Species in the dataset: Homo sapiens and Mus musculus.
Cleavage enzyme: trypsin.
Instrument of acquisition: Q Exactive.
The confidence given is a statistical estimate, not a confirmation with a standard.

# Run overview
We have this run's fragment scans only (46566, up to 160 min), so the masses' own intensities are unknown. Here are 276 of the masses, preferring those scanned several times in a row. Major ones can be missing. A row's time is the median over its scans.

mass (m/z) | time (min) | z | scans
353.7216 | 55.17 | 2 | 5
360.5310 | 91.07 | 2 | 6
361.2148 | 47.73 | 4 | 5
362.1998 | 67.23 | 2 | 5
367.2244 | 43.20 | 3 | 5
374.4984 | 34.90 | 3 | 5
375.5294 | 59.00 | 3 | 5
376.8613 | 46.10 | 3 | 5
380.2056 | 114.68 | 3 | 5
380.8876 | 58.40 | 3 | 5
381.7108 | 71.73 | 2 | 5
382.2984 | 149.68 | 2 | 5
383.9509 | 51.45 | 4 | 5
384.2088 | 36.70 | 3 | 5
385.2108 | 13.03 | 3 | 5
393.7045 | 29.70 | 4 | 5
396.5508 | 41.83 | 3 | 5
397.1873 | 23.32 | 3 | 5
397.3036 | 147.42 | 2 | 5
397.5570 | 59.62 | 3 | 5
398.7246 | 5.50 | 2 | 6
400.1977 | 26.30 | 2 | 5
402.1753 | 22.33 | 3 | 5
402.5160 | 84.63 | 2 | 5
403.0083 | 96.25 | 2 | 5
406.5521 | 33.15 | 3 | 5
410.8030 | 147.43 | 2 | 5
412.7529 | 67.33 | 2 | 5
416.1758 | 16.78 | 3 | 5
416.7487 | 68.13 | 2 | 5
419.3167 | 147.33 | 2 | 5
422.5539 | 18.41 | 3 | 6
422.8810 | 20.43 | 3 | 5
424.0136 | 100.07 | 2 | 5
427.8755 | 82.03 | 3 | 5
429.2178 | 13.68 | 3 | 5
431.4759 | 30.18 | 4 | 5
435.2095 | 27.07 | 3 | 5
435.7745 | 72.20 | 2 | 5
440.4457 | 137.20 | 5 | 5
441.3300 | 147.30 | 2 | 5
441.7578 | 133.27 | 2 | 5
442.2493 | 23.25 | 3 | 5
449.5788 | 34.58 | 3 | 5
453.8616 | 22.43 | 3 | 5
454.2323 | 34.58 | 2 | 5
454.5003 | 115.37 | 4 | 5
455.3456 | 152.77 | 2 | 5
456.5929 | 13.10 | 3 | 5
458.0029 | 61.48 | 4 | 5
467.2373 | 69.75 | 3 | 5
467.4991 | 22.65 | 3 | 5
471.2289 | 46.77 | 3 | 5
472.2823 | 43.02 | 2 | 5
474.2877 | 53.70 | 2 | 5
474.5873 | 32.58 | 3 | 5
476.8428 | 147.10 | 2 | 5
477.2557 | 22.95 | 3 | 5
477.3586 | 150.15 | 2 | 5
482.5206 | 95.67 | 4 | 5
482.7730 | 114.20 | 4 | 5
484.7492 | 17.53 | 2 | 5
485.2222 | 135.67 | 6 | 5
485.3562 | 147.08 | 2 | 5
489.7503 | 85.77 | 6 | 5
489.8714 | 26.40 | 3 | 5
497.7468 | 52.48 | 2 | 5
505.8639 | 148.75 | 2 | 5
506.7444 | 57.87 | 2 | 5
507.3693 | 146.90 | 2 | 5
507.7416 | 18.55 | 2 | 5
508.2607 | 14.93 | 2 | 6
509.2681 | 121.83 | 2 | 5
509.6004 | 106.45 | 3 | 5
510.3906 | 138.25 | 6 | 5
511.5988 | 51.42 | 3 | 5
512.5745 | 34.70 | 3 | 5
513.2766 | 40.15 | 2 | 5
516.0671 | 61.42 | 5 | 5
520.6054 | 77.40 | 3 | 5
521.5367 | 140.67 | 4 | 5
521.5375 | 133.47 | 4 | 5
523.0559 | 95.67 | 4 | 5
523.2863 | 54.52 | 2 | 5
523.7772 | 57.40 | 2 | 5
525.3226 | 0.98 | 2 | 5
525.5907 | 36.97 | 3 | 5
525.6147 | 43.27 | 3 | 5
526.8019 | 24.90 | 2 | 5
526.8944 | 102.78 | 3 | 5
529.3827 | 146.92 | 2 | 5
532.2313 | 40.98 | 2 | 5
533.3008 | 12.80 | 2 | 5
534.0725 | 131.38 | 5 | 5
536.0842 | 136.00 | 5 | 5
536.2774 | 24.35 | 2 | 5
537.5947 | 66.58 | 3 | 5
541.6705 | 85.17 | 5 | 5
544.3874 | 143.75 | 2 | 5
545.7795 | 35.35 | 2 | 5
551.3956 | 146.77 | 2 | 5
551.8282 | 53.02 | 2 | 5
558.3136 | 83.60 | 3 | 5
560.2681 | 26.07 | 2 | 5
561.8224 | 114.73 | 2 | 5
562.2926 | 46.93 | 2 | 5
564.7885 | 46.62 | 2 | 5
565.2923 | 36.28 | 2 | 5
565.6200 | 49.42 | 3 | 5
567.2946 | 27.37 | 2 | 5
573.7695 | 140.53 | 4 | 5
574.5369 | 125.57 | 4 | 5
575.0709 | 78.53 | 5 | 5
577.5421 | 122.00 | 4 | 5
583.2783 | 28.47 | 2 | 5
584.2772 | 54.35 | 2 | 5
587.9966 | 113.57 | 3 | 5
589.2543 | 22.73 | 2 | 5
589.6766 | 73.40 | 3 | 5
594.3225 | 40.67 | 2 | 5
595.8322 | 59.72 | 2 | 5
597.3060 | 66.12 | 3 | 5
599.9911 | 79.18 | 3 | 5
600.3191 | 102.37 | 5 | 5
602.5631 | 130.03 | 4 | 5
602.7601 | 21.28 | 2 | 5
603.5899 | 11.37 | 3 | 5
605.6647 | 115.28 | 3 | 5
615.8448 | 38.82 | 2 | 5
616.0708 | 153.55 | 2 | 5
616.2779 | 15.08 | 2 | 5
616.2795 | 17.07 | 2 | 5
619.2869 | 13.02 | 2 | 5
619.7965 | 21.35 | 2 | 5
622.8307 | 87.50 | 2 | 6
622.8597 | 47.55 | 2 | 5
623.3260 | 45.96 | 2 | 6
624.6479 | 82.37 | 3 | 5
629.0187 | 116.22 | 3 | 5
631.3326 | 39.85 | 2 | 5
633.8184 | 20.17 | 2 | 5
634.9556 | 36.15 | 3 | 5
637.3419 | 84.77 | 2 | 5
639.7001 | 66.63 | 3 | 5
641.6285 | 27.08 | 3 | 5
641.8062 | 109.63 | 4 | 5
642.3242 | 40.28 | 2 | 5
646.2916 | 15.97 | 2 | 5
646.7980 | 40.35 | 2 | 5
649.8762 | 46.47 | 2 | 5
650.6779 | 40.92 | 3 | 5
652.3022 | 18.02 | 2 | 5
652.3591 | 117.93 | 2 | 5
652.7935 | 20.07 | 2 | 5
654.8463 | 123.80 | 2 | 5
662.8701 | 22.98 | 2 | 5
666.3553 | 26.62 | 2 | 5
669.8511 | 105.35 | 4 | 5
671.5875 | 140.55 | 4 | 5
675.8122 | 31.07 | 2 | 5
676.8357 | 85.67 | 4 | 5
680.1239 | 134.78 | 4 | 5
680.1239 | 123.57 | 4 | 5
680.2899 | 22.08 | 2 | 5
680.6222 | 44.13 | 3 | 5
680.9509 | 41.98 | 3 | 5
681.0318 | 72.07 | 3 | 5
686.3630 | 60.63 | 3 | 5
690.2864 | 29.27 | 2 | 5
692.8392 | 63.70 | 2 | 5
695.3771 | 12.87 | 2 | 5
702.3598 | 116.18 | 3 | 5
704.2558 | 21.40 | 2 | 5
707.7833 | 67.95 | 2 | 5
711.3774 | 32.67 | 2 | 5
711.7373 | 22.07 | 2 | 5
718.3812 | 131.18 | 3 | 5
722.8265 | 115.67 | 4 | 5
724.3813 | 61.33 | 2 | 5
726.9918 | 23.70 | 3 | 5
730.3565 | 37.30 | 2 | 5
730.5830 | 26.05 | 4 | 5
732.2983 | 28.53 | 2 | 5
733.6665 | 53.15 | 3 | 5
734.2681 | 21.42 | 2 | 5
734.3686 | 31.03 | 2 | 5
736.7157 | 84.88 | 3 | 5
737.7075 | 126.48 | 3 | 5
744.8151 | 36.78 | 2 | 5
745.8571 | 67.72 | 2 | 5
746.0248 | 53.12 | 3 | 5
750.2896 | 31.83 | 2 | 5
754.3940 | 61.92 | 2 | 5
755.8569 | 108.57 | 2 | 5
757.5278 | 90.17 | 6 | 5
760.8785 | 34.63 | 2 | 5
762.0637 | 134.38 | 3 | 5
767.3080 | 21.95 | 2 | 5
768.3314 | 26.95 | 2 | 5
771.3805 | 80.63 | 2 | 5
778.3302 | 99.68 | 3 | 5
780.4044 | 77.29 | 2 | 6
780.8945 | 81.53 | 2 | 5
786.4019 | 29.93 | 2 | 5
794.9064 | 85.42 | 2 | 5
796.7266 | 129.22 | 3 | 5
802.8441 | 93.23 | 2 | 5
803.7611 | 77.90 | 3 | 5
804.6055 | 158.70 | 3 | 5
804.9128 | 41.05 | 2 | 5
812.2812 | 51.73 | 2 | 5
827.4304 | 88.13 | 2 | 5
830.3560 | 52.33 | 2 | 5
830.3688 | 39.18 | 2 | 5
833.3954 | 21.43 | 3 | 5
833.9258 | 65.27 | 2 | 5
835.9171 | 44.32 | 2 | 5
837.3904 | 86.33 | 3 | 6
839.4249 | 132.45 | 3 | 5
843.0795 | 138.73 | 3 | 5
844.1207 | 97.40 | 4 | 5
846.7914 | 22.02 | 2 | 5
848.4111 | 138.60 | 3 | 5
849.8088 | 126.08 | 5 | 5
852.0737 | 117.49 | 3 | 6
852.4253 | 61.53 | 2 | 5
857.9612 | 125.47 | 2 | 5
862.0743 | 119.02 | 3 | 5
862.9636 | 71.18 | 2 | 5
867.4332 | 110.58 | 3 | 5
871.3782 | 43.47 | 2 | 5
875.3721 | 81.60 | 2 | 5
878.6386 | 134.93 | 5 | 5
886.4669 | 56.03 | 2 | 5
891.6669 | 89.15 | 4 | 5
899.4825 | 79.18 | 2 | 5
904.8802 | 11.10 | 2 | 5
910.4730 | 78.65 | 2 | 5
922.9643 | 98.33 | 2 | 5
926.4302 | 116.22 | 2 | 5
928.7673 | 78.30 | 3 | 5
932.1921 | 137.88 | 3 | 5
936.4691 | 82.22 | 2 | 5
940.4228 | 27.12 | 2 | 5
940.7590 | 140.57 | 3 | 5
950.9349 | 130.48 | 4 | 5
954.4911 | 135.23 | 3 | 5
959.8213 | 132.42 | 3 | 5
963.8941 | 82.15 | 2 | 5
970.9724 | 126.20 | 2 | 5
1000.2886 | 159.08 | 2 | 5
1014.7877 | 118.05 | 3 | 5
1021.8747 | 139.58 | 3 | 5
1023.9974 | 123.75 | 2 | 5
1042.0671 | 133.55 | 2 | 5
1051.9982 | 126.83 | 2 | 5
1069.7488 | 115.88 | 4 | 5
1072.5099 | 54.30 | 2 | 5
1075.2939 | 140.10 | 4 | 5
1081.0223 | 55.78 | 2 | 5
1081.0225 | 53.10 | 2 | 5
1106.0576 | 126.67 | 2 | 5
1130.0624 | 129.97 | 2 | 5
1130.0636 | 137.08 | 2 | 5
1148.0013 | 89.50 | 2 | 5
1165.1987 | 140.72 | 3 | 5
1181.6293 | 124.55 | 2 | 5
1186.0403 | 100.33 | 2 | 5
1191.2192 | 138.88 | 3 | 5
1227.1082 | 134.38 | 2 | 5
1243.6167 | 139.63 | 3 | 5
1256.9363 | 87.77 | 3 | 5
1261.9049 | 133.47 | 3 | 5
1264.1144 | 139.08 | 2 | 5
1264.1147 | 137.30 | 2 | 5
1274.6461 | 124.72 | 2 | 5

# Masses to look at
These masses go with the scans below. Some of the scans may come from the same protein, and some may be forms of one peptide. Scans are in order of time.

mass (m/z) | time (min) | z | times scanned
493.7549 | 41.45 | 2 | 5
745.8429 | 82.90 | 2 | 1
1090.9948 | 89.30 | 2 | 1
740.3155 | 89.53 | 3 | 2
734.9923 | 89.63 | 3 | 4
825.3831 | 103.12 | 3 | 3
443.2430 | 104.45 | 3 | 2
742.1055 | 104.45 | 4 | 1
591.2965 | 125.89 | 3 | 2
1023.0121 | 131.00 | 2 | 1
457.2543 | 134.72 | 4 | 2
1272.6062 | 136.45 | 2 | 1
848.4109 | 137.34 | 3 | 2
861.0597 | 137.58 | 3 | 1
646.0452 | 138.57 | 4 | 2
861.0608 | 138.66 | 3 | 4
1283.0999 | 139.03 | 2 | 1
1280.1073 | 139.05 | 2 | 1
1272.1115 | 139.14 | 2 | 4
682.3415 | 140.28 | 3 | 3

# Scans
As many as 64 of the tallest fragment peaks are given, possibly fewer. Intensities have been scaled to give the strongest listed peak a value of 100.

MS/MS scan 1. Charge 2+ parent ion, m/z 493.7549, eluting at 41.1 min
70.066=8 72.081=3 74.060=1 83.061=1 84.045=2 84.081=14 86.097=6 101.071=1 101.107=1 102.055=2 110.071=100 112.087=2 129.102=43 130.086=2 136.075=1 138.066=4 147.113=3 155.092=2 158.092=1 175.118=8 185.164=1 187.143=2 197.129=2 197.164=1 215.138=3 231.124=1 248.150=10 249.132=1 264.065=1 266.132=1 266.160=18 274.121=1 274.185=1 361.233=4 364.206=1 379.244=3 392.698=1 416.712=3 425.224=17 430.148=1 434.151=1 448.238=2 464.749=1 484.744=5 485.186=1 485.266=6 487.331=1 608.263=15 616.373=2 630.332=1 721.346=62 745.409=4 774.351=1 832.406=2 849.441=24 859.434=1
First choice: HKLC[Carbamidomethyl]C[Carbamidomethyl]LR
P(correct): 99%
Source protein: Clustered mitochondria protein homolog (Cluh, Q5SW19, Mus musculus)
Annotation: {"y1+": 175.12, "y4+": 608.26, "y5+": 721.35, "y6+": 849.44, "y6++": 425.22, "b2+": 266.16, "b3+": 379.24, "y1-NH3+": 158.09, "y6-NH3++": 416.71, "b2-H2O+": 248.15, "b2-NH3+": 249.13, "b3-H2O+": 361.23, "prec-H2O++": 484.74, "internal-LC[Carbamidomethyl]": 274.12, "internal-LC[Carbamidomethyl]C[Carbamidomethyl]": 434.15, "imm K-NH3": 84.08, "imm L/I": 86.10, "imm K": 101.11, "imm H": 110.07, "imm R-NH3": 112.09}

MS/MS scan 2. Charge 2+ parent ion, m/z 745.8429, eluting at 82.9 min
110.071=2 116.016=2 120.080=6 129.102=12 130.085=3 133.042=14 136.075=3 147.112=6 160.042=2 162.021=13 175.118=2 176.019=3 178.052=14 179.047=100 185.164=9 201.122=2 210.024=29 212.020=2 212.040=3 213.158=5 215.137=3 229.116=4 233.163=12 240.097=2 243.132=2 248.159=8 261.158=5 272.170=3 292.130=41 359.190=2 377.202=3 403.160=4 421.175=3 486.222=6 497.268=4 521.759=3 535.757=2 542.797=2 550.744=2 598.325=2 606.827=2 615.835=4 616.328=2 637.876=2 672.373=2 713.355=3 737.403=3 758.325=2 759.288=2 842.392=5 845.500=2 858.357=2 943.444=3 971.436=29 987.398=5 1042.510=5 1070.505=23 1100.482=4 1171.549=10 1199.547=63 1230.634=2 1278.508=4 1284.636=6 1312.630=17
First choice: VLNDRDEEVELC[Carbamidomethyl]
P(correct): 99%
Source protein: Clustered mitochondria protein homolog (Cluh, Q5SW19, Mus musculus)
Annotation: {"y1+": 179.05, "y2+": 292.13, "y3+": 421.18, "y10+": 1278.51, "b2+": 213.16, "b5+": 598.33, "b6+": 713.36, "b7+": 842.39, "b8+": 971.44, "b8++": 486.22, "b9+": 1070.51, "b9++": 535.76, "b10+": 1199.55, "b11+": 1312.63, "y3-H2O+": 403.16, "a2+": 185.16, "a8+": 943.44, "a9+": 1042.51, "a10+": 1171.55, "a11+": 1284.64, "internal-EV-CO": 201.12, "internal-EL-CO": 215.14, "internal-EV": 229.12, "internal-EL": 243.13, "imm C(cam)": 133.04}

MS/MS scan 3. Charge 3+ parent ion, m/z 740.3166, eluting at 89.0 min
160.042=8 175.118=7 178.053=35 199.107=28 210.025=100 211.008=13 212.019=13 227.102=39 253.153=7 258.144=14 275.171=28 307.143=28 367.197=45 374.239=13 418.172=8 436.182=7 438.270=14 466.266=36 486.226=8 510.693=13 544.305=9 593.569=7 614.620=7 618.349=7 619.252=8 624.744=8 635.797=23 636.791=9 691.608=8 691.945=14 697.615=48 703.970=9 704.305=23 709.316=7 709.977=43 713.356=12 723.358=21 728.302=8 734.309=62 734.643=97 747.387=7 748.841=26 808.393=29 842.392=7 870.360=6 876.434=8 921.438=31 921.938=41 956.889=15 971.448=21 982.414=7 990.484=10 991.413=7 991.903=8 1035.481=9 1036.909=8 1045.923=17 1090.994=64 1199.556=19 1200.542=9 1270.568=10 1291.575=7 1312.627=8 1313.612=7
First choice: VLNDRDEEVELC[Carbamidomethyl]SSVEC[Carbamidomethyl]K with a potassium ion in place of a proton (+37.956 Da) (unlocalised)
P(correct): 40%
Alternatives: anything else 60%
Source protein: Clustered mitochondria protein homolog (Cluh, Q5SW19, Mus musculus), if the peptide is right
Annotation: {"y2+": 307.14, "y3+": 436.18, "y6+": 709.32, "y8+": 982.41, "y10++": 624.74, "b6+": 713.36, "b7+": 842.39, "b8+": 971.45, "b8++": 486.23, "b10++": 619.25, "b16++": 956.89, "b17++": 1036.91, "y3-H2O+": 418.17, "prec-H2O+++": 734.31, "prec-NH3+++": 734.64}

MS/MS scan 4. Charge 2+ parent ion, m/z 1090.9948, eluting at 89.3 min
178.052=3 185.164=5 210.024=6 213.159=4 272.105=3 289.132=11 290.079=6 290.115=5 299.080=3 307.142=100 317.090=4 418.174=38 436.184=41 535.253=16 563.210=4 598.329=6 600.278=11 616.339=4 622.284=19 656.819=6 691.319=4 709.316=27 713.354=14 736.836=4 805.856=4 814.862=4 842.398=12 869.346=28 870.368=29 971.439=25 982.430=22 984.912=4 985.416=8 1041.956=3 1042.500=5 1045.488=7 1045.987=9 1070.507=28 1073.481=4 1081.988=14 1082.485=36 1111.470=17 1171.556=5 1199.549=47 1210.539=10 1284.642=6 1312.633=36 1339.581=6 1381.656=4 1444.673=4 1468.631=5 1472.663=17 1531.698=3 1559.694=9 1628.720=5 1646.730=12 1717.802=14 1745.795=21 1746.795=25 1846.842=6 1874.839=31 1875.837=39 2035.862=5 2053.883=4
Against scan 2, the neutral mass is about 690.30 Da heavier. The peaks in common include that scan's b2+, b5+, b6+, b7+, b8+, b9+, b10+ and b11+. Shifted by that mass: that scan's y1+ to 869.35 (y7+ here), y2+ to 982.43 (y8+ here), y3+ to 1111.47 (y9+ here).
First choice: VLNDRDEEVELC[Carbamidomethyl]SSVEC[Carbamidomethyl]K
P(correct): 99%
Source protein: Clustered mitochondria protein homolog (Cluh, Q5SW19, Mus musculus)
Annotation: {"y2+": 307.14, "y3+": 436.18, "y4+": 535.25, "y5+": 622.28, "y6+": 709.32, "y7+": 869.35, "y8+": 982.43, "y9+": 1111.47, "y10+": 1210.54, "y11+": 1339.58, "y12+": 1468.63, "y16++": 984.91, "b2+": 213.16, "b5+": 598.33, "b6+": 713.35, "b7+": 842.40, "b8+": 971.44, "b9+": 1070.51, "b10+": 1199.55, "b10++": 600.28, "b11+": 1312.63, "b11++": 656.82, "b12+": 1472.66, "b12++": 736.84, "b13+": 1559.69, "b14+": 1646.73, "b15+": 1745.80, "b16+": 1874.84, "y2-H2O+": 289.13, "y2-NH3+": 290.12, "y3-H2O+": 418.17, "b14-H2O+": 1628.72, "b14-H2O++": 814.86, "a2+": 185.16, "a10+": 1171.56, "a11+": 1284.64, "a12+": 1444.67, "a13+": 1531.70, "a15+": 1717.80, "a16+": 1846.84, "prec-H2O++": 1081.99, "prec-NH3++": 1082.49, "internal-EC[Carbamidomethyl]": 290.08, "y16++ M+1": 985.42, "b15+ M+1": 1746.80, "b16+ M+1": 1875.84}

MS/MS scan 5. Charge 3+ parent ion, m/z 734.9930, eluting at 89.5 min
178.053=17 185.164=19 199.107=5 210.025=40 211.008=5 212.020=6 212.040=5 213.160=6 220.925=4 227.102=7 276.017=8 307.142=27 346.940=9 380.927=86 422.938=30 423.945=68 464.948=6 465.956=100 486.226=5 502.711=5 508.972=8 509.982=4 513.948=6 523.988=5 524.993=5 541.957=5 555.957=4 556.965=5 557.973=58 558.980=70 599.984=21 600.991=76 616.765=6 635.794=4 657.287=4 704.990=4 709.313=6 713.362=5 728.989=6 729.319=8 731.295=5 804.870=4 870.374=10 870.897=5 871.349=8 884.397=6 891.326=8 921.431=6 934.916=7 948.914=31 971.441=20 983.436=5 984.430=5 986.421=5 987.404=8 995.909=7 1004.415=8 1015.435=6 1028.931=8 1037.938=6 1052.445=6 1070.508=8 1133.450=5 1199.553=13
First choice: unknown

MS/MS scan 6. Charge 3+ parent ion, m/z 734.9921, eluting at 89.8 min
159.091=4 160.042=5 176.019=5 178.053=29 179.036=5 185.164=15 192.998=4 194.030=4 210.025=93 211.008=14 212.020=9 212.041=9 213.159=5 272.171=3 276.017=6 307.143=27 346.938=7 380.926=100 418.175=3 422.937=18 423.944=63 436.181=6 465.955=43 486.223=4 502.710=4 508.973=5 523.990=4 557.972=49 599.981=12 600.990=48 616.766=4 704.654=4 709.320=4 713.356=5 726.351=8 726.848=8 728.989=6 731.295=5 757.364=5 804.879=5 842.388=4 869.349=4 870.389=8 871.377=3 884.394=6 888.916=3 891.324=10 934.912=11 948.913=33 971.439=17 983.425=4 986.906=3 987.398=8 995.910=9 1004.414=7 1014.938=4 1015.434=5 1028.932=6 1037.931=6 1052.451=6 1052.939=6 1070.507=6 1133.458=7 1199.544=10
First choice: unidentified

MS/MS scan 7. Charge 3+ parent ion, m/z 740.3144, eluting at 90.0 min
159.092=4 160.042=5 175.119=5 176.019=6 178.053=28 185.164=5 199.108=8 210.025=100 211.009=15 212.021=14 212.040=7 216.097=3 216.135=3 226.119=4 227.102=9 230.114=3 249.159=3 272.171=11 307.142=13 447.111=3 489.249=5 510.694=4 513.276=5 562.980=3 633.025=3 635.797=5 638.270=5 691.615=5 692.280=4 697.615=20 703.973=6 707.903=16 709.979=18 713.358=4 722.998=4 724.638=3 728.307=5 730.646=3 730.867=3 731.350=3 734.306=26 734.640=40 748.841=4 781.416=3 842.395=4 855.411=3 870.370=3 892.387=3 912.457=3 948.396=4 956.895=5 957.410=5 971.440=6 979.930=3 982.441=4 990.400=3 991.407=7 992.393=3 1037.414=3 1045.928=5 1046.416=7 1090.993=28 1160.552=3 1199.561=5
First choice: VLNDRDEEVELC[Carbamidomethyl]SSVEC[Carbamidomethyl]K with a calcium ion in place of two protons (+37.947 Da) (unlocalised)
P(correct): 40%
Alternatives: anything else 60%
Source protein: Clustered mitochondria protein homolog (Cluh, Q5SW19, Mus musculus), if the peptide is right
Annotation: {"y2+": 307.14, "y8+": 982.44, "b6+": 713.36, "b7+": 842.40, "b8+": 971.44, "b15++": 892.39, "b16++": 956.90, "y6-NH3+": 692.28, "b16-NH3++": 948.40, "a2+": 185.16, "prec-H2O+++": 734.31, "prec-NH3+++": 734.64}

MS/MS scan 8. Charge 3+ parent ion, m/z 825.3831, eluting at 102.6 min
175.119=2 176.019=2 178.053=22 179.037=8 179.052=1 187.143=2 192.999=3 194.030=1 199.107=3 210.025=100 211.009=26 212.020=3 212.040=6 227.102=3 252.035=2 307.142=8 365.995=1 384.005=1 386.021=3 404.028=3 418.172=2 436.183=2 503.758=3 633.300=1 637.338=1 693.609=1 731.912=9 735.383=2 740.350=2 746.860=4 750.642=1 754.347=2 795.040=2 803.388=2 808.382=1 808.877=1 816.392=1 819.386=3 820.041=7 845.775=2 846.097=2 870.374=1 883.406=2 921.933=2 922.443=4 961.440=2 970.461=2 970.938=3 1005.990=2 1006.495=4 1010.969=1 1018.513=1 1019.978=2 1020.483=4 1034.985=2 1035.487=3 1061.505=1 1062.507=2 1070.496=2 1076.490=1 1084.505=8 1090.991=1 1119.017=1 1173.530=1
Relative to scan 4, this peptide measures about 293.15 Da heavier. Shared peaks include that scan's y2+ and y3+. Moved by the same mass, divided by the ion's charge: scan 4's b6+ to 1006.50 (b8+ here), b10++ to 746.86 (b12++ here), b11++ to 803.39 (b13++ here), b12++ to 883.41 (b14++ here).
First choice: HRVLNDRDEEVELC[Carbamidomethyl]SSVEC[Carbamidomethyl]K
P(correct): 90%
Source protein: Clustered mitochondria protein homolog (Cluh, Q5SW19, Mus musculus)
Annotation: {"y2+": 307.14, "y3+": 436.18, "y14++": 870.37, "y18++": 1090.99, "b6+": 735.38, "b8+": 1006.50, "b8++": 503.76, "b12++": 746.86, "b13++": 803.39, "b14++": 883.41, "b16++": 970.46, "b17++": 1019.98, "b18++": 1084.51, "y3-H2O+": 418.17, "b16-H2O++": 961.44, "b17-H2O++": 1010.97, "prec-H2O+++": 819.39, "b17++ M+1": 1020.48}

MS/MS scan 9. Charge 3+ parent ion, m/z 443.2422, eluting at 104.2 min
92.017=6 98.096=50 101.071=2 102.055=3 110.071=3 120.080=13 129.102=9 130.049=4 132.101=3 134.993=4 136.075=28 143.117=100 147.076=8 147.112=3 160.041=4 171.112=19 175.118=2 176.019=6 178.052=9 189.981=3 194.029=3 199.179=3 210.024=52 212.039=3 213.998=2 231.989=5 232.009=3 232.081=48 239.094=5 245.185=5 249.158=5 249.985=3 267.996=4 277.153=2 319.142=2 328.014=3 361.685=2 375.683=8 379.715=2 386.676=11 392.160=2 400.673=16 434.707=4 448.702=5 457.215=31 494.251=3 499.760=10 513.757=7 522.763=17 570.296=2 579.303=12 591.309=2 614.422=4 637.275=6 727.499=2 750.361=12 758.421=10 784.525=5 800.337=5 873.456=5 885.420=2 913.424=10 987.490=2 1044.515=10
First choice: GIIGNDGRHYIL
P(correct): 99%
Source protein: Clustered mitochondria protein homolog (Cluh, Q5SW19, Mus musculus)
Annotation: {"y1+": 132.10, "y2+": 245.19, "y6+": 758.42, "y6++": 379.72, "y7+": 873.46, "y8+": 987.49, "y8++": 494.25, "y9+": 1044.52, "y9++": 522.76, "y10++": 579.30, "b2+": 171.11, "y9-H2O++": 513.76, "a2+": 143.12, "imm H": 110.07, "imm Y": 136.08}

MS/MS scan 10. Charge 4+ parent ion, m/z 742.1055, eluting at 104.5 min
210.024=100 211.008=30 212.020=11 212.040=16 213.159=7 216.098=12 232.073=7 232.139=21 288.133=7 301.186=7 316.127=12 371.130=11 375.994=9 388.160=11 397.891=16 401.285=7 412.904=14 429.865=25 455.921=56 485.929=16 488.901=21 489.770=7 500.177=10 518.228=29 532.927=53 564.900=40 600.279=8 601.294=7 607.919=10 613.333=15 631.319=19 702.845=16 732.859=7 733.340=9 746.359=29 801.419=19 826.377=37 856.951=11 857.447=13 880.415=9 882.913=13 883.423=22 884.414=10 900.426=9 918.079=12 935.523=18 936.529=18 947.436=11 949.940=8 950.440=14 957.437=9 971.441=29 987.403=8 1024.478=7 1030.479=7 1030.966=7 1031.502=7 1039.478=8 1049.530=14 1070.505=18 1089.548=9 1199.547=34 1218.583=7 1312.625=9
First choice: VLNDRDEEVELC[Carbamidomethyl]SSVEC[Carbamidomethyl]KGIIGNDGR isolated at M+2
P(correct): 99%
Source protein: Clustered mitochondria protein homolog (Cluh, Q5SW19, Mus musculus)
Annotation: {"y2+": 232.14, "y5+": 518.23, "y6+": 631.32, "y8+": 801.42, "y10+": 1089.55, "y11+": 1218.58, "y13++": 702.85, "y14++": 746.36, "y15++": 826.38, "y16++": 882.91, "y17++": 947.44, "b2+": 213.16, "b8+": 971.44, "b9+": 1070.51, "b10+": 1199.55, "b10++": 600.28, "b11+": 1312.63, "y16++ M+1": 883.42}

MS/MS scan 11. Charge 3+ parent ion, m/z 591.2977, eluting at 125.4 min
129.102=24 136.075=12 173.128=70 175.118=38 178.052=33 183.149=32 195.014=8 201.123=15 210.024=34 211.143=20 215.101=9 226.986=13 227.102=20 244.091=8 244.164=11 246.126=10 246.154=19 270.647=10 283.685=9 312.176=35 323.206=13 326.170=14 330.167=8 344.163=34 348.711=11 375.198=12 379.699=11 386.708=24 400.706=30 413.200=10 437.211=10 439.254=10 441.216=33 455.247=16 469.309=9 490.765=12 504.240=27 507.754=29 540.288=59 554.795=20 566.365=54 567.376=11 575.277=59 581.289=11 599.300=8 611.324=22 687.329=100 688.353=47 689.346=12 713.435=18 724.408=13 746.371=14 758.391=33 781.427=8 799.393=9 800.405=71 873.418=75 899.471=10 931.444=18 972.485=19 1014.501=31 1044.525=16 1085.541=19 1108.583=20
First choice: C[Carbamidomethyl]LRQELVDAFVEHR
P(correct): 90%
Source protein: Clustered mitochondria protein homolog (Cluh, Q5SW19, Mus musculus)
Annotation: {"y1+": 175.12, "y2+": 312.18, "y3+": 441.22, "y4+": 540.29, "y4++": 270.65, "y6+": 758.39, "y6++": 379.70, "y7+": 873.42, "y7++": 437.21, "y8+": 972.49, "b5+": 687.33, "b5++": 344.16, "b6+": 800.41, "b6++": 400.71, "b7+": 899.47, "b8+": 1014.50, "b8++": 507.75, "b9+": 1085.54, "b13++": 799.39, "y10-NH3++": 599.30, "b3-NH3+": 413.20, "a2+": 246.13, "internal-VD": 215.10}

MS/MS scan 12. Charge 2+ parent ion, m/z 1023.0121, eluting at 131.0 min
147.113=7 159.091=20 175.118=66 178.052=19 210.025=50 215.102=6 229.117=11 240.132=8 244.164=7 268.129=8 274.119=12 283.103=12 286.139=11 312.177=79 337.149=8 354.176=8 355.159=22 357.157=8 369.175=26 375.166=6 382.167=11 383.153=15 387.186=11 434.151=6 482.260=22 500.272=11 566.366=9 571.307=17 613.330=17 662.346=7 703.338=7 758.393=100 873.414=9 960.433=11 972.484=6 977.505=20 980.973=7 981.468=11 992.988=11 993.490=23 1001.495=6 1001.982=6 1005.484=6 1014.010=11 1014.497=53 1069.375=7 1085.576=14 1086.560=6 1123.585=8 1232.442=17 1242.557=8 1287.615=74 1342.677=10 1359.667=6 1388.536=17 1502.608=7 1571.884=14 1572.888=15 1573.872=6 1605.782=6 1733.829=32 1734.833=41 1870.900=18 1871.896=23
Compared with scan 11, the neutral mass is about 273.14 Da heavier. Shared peaks include scan 11's y1+, y2+, y6+, y7+ and y8+. Moved by the same mass: that scan's b8+ to 1287.62 (b10+ here).
First choice: LC[Carbamidomethyl]C[Carbamidomethyl]LRQELVDAFVEHR
P(correct): 99%
Source protein: Clustered mitochondria protein homolog (Cluh, Q5SW19, Mus musculus)
Annotation: {"y1+": 175.12, "y2+": 312.18, "y6+": 758.39, "y7+": 873.41, "y8+": 972.48, "y9+": 1085.58, "y11+": 1342.68, "b2+": 274.12, "b3+": 434.15, "b5+": 703.34, "b7+": 960.43, "b10+": 1287.62, "b14+": 1733.83, "b15+": 1870.90, "prec-H2O++": 1014.01, "prec-NH3++": 1014.50, "internal-VD": 215.10, "internal-VE": 229.12, "internal-VDA": 286.14, "b14+ M+1": 1734.83, "b15+ M+1": 1871.90}

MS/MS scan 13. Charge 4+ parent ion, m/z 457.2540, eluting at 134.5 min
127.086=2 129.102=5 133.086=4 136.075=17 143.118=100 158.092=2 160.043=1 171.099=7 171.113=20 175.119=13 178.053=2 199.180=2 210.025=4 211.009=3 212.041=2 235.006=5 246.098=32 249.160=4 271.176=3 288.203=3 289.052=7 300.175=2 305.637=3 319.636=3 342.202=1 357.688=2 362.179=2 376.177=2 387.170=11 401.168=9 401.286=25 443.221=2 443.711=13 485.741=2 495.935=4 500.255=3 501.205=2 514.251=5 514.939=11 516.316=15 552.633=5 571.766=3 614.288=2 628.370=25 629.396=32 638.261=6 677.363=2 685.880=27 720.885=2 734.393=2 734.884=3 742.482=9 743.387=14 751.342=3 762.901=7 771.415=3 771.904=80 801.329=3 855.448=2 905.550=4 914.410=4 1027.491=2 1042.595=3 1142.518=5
Relative to scan 9, the neutral mass is about 498.28 Da heavier. Recurring here: that scan's b2+. Moved by the same mass, divided by the ion's charge: that scan's y8++ to 743.39 (y12++ here), y9++ to 771.90 (y13++ here).
First choice: GIIGN[Deamidated]DGRHYILDLLR
P(correct): 98%
Source protein: Clustered mitochondria protein homolog (Cluh, Q5SW19, Mus musculus)
Annotation: {"y1+": 175.12, "y2+": 288.20, "y3+": 401.29, "y4+": 516.32, "y5+": 629.40, "y6+": 742.48, "y7+": 905.55, "y8+": 1042.60, "y10++": 628.37, "y11++": 685.88, "y12++": 743.39, "y12+++": 495.94, "y13++": 771.90, "y13+++": 514.94, "y14+++": 552.63, "b2+": 171.11, "b10+++": 362.18, "y1-NH3+": 158.09, "y2-NH3+": 271.18, "y11-NH3++": 677.36, "y12-H2O++": 734.39, "y12-NH3++": 734.88, "y13-H2O++": 762.90, "a2+": 143.12, "internal-ILD": 342.20, "internal-IGN[Deamidated]D": 401.17, "internal-GRHY": 514.25, "imm Y": 136.08}

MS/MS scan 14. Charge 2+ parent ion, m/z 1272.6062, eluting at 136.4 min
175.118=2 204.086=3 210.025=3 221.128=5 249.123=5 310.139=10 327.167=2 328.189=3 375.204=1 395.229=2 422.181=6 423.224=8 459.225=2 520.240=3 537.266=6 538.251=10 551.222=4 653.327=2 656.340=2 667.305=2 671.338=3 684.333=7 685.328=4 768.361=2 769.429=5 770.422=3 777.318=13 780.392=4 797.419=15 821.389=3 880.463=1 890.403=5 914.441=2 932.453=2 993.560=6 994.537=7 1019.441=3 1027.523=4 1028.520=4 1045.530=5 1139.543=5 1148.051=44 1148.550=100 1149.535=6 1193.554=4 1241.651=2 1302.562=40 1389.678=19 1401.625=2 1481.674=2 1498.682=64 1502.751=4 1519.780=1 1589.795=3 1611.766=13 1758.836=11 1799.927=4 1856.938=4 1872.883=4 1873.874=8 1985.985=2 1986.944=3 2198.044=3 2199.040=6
First choice: TFPPDLNFLPVPGEELPEEC[Carbamidomethyl]SR isolated at M+1
P(correct): 90%
Source protein: Clustered mitochondria protein homolog (Cluh, Q5SW19, Mus musculus)
Annotation: {"y1+": 175.12, "y3+": 422.18, "y4+": 551.22, "y6+": 777.32, "y7+": 890.40, "y8+": 1019.44, "y11+": 1302.56, "y12+": 1401.63, "y13+": 1498.68, "y14+": 1611.77, "y15+": 1758.84, "y16+": 1872.88, "y19+": 2198.04, "y20++": 1148.05, "b2+": 249.12, "b6+": 671.34, "b8+": 932.45, "b9+": 1045.53, "b11+": 1241.65, "y20-NH3++": 1139.54, "b6-H2O+": 653.33, "b7-NH3+": 768.36, "b8-H2O+": 914.44, "b9-H2O+": 1027.52, "a2+": 221.13, "internal-PPD": 310.14, "internal-LNF": 375.20, "internal-PPDL": 423.22, "internal-PPDLN": 537.27, "internal-PPDLNF": 684.33, "b9-H2O+ M+1": 1028.52, "y20++ M+1": 1148.55, "y16+ M+1": 1873.87, "y19+ M+1": 2199.04}

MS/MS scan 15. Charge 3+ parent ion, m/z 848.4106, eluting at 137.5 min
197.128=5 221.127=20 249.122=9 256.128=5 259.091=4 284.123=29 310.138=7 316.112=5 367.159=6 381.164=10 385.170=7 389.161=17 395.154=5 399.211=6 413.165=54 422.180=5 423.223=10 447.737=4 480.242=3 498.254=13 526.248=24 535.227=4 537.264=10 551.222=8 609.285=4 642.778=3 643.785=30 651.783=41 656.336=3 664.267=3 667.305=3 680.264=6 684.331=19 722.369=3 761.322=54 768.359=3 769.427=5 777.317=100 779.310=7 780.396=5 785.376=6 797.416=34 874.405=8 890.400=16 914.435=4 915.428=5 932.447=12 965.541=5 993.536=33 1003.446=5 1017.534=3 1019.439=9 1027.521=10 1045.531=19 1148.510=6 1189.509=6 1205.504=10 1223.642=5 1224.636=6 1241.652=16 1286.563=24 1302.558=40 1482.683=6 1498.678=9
First choice: TFPPDLNFLPVPGEELPEEC[Carbamidomethyl]SR
P(correct): 99%
Source protein: Clustered mitochondria protein homolog (Cluh, Q5SW19, Mus musculus)
Annotation: {"y3+": 422.18, "y4+": 551.22, "y5+": 680.26, "y6+": 777.32, "y6++": 389.16, "y7+": 890.40, "y8+": 1019.44, "y10+": 1205.50, "y11+": 1302.56, "y11++": 651.78, "y13+": 1498.68, "b2+": 249.12, "b7+": 785.38, "b8+": 932.45, "b9+": 1045.53, "b11+": 1241.65, "y11-H2O++": 642.78, "b7-NH3+": 768.36, "b8-H2O+": 914.44, "b8-NH3+": 915.43, "b9-H2O+": 1027.52, "b11-H2O+": 1223.64, "a2+": 221.13, "a9+": 1017.53, "internal-PV": 197.13, "internal-EE": 259.09, "internal-PGE": 284.12, "internal-PPD": 310.14, "internal-GEE": 316.11, "internal-PGEE": 413.17, "internal-PPDL": 423.22, "internal-PVPGE": 480.24, "internal-PGEEL": 526.25, "internal-PPDLN": 537.26, "internal-PVPGEE": 609.29, "internal-PPDLNF": 684.33, "b11-H2O+ M+1": 1224.64}

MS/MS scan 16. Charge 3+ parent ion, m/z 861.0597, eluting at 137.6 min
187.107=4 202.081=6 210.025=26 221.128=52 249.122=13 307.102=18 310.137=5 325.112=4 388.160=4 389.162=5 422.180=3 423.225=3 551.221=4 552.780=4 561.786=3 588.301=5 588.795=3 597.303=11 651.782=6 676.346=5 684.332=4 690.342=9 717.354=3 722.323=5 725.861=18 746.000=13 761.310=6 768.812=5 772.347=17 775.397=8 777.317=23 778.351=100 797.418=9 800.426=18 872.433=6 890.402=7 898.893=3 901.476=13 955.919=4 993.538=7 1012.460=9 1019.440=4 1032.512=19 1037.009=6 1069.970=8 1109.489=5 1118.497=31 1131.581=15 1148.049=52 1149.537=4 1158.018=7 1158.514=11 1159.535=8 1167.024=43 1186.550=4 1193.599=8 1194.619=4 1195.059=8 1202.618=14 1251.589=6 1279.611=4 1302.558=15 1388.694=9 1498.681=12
First choice: unknown

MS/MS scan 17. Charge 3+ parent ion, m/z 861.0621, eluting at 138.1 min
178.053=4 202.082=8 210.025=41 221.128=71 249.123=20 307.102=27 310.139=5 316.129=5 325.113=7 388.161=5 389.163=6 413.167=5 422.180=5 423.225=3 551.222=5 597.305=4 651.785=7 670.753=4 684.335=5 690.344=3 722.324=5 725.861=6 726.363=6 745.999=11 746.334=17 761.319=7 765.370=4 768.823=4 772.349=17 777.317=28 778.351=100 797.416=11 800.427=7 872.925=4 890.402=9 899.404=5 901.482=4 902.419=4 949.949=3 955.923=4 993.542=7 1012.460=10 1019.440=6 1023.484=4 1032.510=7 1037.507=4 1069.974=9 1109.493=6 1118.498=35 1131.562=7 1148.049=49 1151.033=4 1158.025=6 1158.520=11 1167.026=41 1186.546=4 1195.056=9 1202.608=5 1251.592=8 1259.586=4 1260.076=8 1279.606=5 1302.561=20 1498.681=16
First choice: unidentified

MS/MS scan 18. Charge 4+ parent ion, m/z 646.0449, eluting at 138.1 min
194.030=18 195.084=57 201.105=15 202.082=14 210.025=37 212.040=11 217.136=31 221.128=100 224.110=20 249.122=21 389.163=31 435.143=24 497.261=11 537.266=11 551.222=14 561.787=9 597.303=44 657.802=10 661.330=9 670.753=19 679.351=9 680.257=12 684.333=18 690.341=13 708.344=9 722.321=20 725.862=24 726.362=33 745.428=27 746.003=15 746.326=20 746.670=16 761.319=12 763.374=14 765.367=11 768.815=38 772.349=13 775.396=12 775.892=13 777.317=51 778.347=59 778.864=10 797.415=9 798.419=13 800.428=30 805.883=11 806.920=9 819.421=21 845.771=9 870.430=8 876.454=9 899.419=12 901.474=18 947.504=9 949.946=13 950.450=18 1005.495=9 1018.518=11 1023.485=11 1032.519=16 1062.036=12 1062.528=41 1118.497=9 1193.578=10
First choice: TFPPDLNFLPVPGEELPEEC[Carbamidomethyl]SR, carrying a calcium ion in place of two protons (+37.947 Da) at an undetermined site
P(correct): 40%
Alternatives: anything else 60%
Source protein: Clustered mitochondria protein homolog (Cluh, Q5SW19, Mus musculus), if the peptide is right
Annotation: {"y4+": 551.22, "y5+": 680.26, "y6+": 777.32, "y6++": 389.16, "y11++": 670.75, "y13++": 768.82, "y19++": 1118.50, "b2+": 249.12, "a2+": 221.13, "internal-PPDLN": 537.27, "internal-PPDLNF": 684.33}

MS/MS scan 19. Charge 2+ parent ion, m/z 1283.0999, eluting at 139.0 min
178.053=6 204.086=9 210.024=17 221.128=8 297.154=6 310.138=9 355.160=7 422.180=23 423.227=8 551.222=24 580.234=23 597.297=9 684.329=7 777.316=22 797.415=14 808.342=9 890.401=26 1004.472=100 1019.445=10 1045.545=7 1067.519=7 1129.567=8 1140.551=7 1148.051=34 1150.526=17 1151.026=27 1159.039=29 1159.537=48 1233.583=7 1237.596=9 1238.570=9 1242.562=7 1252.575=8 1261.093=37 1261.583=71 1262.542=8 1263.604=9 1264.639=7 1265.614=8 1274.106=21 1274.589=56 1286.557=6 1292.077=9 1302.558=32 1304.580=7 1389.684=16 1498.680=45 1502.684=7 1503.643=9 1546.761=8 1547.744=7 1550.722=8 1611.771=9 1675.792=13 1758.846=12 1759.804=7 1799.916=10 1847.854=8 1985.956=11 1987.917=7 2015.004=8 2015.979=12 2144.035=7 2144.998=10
Against scan 15, this peptide measures about 21.98 Da heavier. The peaks in common include scan 15's y3+, y4+, y6+, y7+, y8+, y11+ and y13+. Moved by the same mass: scan 15's b9+ to 1067.52.
First choice: TFPPDLNFLPVPGEELPEEC[Carbamidomethyl]SR + a sodium ion in place of a proton (+21.982 Da) (site open)
P(correct): 90%
Source protein: Clustered mitochondria protein homolog (Cluh, Q5SW19, Mus musculus)
Annotation: {"y3+": 422.18, "y4+": 551.22, "y6+": 777.32, "y7+": 890.40, "y8+": 1019.45, "y11+": 1302.56, "y13+": 1498.68, "y14+": 1611.77, "y15+": 1758.85, "y17+": 1985.96, "y20++": 1159.04, "b5+": 580.23, "b9+": 1067.52, "b14+": 1546.76, "b15+": 1675.79, "b19+": 2144.04, "y20-NH3++": 1150.53, "a2+": 221.13, "prec-H2O++": 1274.11, "prec-NH3++": 1274.59, "y20-NH3++ M+1": 1151.03, "y20++ M+1": 1159.54}

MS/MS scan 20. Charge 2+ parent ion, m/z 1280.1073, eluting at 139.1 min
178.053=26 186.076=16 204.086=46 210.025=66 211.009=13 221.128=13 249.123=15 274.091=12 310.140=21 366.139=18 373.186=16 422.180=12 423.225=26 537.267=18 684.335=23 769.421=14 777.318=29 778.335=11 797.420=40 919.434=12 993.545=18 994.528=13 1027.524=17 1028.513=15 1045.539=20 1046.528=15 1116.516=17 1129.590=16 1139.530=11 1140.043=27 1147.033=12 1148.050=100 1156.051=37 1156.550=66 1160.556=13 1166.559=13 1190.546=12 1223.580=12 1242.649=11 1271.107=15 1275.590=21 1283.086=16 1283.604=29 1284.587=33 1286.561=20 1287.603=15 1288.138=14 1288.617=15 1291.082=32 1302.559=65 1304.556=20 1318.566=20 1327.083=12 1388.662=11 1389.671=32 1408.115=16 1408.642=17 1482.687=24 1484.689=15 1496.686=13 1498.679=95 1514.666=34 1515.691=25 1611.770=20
First choice: TFP[Oxidation]PDLNFLPVPGEELPEEC[Carbamidomethyl]SR
P(correct): 15%
Alternatives: TFPP[Oxidation]DLNFLPVPGEELPEEC[Carbamidomethyl]SR 15%; anything else 70%
The peaks do not settle the modification site.
Source protein: Clustered mitochondria protein homolog (Cluh, Q5SW19, Mus musculus), if the peptide is right
Annotation, taking the likeliest candidate: {"y3+": 422.18, "y6+": 777.32, "y11+": 1302.56, "y13+": 1498.68, "y14+": 1611.77, "y20++": 1156.05, "b2+": 249.12, "y20-H2O++": 1147.03, "a2+": 221.13, "prec-H2O++": 1271.11, "y20++ M+1": 1156.55}

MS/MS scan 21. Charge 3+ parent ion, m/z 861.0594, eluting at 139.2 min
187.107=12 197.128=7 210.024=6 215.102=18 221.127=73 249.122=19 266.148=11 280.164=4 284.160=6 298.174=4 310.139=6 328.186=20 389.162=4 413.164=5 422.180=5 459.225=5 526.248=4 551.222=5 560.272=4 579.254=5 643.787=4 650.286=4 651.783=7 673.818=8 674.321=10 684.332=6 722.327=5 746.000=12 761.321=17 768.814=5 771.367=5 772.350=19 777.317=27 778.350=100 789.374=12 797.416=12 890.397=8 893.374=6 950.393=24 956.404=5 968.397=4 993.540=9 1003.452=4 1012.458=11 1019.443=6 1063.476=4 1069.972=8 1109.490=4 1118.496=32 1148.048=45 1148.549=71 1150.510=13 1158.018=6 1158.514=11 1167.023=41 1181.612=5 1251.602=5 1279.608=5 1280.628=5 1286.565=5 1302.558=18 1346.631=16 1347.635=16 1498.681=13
First choice: no confident match

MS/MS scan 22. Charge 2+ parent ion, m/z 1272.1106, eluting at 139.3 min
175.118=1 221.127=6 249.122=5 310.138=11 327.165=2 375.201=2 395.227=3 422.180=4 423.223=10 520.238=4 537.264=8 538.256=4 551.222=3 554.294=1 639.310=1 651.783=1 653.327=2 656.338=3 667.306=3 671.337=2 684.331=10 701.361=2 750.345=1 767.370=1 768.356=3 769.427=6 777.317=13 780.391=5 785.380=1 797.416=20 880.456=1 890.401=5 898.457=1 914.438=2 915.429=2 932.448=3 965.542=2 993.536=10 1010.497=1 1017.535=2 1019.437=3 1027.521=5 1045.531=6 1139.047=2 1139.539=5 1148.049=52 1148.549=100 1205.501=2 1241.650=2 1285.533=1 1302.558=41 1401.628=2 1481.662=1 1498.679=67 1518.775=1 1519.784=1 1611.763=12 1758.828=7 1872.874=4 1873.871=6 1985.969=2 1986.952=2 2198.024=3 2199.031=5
Same neutral mass as scan 15, at another charge, but 2 min later. Shared peaks include scan 15's y4+, y6+, y7+, y8+, y10+, y11+, y11++ and y13+.
First choice: TFPPDLNFLPVPGEELPEEC[Carbamidomethyl]SR
P(correct): 99%
Source protein: Clustered mitochondria protein homolog (Cluh, Q5SW19, Mus musculus)
Annotation: {"y1+": 175.12, "y3+": 422.18, "y4+": 551.22, "y6+": 777.32, "y7+": 890.40, "y8+": 1019.44, "y10+": 1205.50, "y11+": 1302.56, "y11++": 651.78, "y12+": 1401.63, "y13+": 1498.68, "y14+": 1611.76, "y15+": 1758.83, "y16+": 1872.87, "y17+": 1985.97, "y19+": 2198.02, "y20++": 1148.05, "b2+": 249.12, "b6+": 671.34, "b7+": 785.38, "b8+": 932.45, "b9+": 1045.53, "b11+": 1241.65, "y11-NH3+": 1285.53, "y13-NH3+": 1481.66, "y20-H2O++": 1139.05, "y20-NH3++": 1139.54, "b6-H2O+": 653.33, "b7-H2O+": 767.37, "b7-NH3+": 768.36, "b8-H2O+": 914.44, "b8-NH3+": 915.43, "b9-H2O+": 1027.52, "a2+": 221.13, "a9+": 1017.54, "internal-PPD": 310.14, "internal-LNF": 375.20, "internal-PPDL": 423.22, "internal-PPDLN": 537.26, "internal-PPDLNF": 684.33, "y20++ M+1": 1148.55, "y16+ M+1": 1873.87, "y19+ M+1": 2199.03}

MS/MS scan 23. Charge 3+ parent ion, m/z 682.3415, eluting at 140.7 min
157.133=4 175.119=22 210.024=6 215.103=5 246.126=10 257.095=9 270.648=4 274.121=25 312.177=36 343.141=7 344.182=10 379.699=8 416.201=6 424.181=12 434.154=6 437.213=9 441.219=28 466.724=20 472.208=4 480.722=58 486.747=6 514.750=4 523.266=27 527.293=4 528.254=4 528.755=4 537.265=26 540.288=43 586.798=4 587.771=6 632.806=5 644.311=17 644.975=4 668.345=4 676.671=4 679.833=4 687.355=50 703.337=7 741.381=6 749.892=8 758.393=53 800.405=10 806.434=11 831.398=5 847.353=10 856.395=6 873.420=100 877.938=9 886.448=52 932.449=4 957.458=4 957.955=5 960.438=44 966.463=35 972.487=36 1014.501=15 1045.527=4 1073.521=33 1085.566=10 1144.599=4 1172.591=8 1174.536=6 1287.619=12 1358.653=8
The same neutral mass as scan 12, at another charge, but 10 min later. Recurring here: that scan's b7+, b10+, y1+, y2+, y6+, y7+, y8+ and y9+.
First choice: LC[Carbamidomethyl]C[Carbamidomethyl]LRQELVDAFVEHR
P(correct): 99%
Source protein: Clustered mitochondria protein homolog (Cluh, Q5SW19, Mus musculus)
Annotation: {"y1+": 175.12, "y2+": 312.18, "y3+": 441.22, "y4+": 540.29, "y4++": 270.65, "y5+": 687.36, "y5++": 344.18, "y6+": 758.39, "y6++": 379.70, "y7+": 873.42, "y7++": 437.21, "y8+": 972.49, "y8++": 486.75, "y9+": 1085.57, "y12++": 749.89, "y13++": 806.43, "y14++": 886.45, "y15++": 966.46, "b2+": 274.12, "b3+": 434.15, "b5+": 703.34, "b6+": 831.40, "b6++": 416.20, "b7+": 960.44, "b7++": 480.72, "b8+": 1073.52, "b8++": 537.27, "b9+": 1172.59, "b9++": 586.80, "b10+": 1287.62, "b10++": 644.31, "b11+": 1358.65, "b11++": 679.83, "y4-NH3+": 523.27, "y7-NH3+": 856.40, "y14-NH3++": 877.94, "y15-H2O++": 957.46, "y15-NH3++": 957.96, "b7-NH3++": 472.21, "b8-H2O++": 528.25, "b8-NH3++": 528.76, "a2+": 246.13, "a8+": 1045.53, "a9+": 1144.60, "internal-VD": 215.10, "internal-LRQE": 527.29}

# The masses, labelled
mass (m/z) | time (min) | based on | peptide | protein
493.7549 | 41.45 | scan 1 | HKLC[Carbamidomethyl]C[Carbamidomethyl]LR | Cluh
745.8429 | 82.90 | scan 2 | VLNDRDEEVELC[Carbamidomethyl] | Cluh
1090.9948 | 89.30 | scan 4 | VLNDRDEEVELC[Carbamidomethyl]SSVEC[Carbamidomethyl]K | Cluh
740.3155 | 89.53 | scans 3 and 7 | VLNDRDEEVELC[Carbamidomethyl]SSVEC[Carbamidomethyl]K and a potassium ion in place of a proton (+37.956 Da), position not fixed by the fragments (only a guess) | Cluh, if the peptide is right
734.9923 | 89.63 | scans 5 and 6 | no label | -
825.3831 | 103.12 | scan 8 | HRVLNDRDEEVELC[Carbamidomethyl]SSVEC[Carbamidomethyl]K | Cluh
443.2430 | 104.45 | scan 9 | GIIGNDGRHYIL | Cluh
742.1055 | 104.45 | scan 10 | VLNDRDEEVELC[Carbamidomethyl]SSVEC[Carbamidomethyl]KGIIGNDGR isolated at M+2 | Cluh
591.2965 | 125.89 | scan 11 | C[Carbamidomethyl]LRQELVDAFVEHR | Cluh
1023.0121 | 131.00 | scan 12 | LC[Carbamidomethyl]C[Carbamidomethyl]LRQELVDAFVEHR | Cluh
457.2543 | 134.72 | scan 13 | GIIGN[Deamidated]DGRHYILDLLR | Cluh
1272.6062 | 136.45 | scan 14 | TFPPDLNFLPVPGEELPEEC[Carbamidomethyl]SR isolated at M+1 | Cluh
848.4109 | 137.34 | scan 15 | TFPPDLNFLPVPGEELPEEC[Carbamidomethyl]SR | Cluh
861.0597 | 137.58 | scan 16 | no label | -
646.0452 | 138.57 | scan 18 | TFPPDLNFLPVPGEELPEEC[Carbamidomethyl]SR and a calcium ion in place of two protons (+37.947 Da), position not fixed by the fragments (only a guess) | Cluh, if the peptide is right
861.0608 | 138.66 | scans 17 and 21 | no label | -
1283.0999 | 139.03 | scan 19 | TFPPDLNFLPVPGEELPEEC[Carbamidomethyl]SR + a sodium ion in place of a proton (+21.982 Da) (site open) | Cluh
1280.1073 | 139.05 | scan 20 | TFP[Oxidation]PDLNFLPVPGEELPEEC[Carbamidomethyl]SR (only a guess) | Cluh, if the peptide is right
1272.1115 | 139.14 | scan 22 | TFPPDLNFLPVPGEELPEEC[Carbamidomethyl]SR | Cluh
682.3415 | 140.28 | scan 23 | LC[Carbamidomethyl]C[Carbamidomethyl]LRQELVDAFVEHR | Cluh

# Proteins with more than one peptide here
- Scans 1, 2, 4, 8, 9, 10, 11, 12, 13, 14, 15, 19, 22 and 23: 10 peptides of Clustered mitochondria protein homolog (Cluh, Q5SW19, Mus musculus). These scans cover residues 533-590 and 599-616 of its 1315 residues. Scans 3, 7, 18 and 20 may belong here too.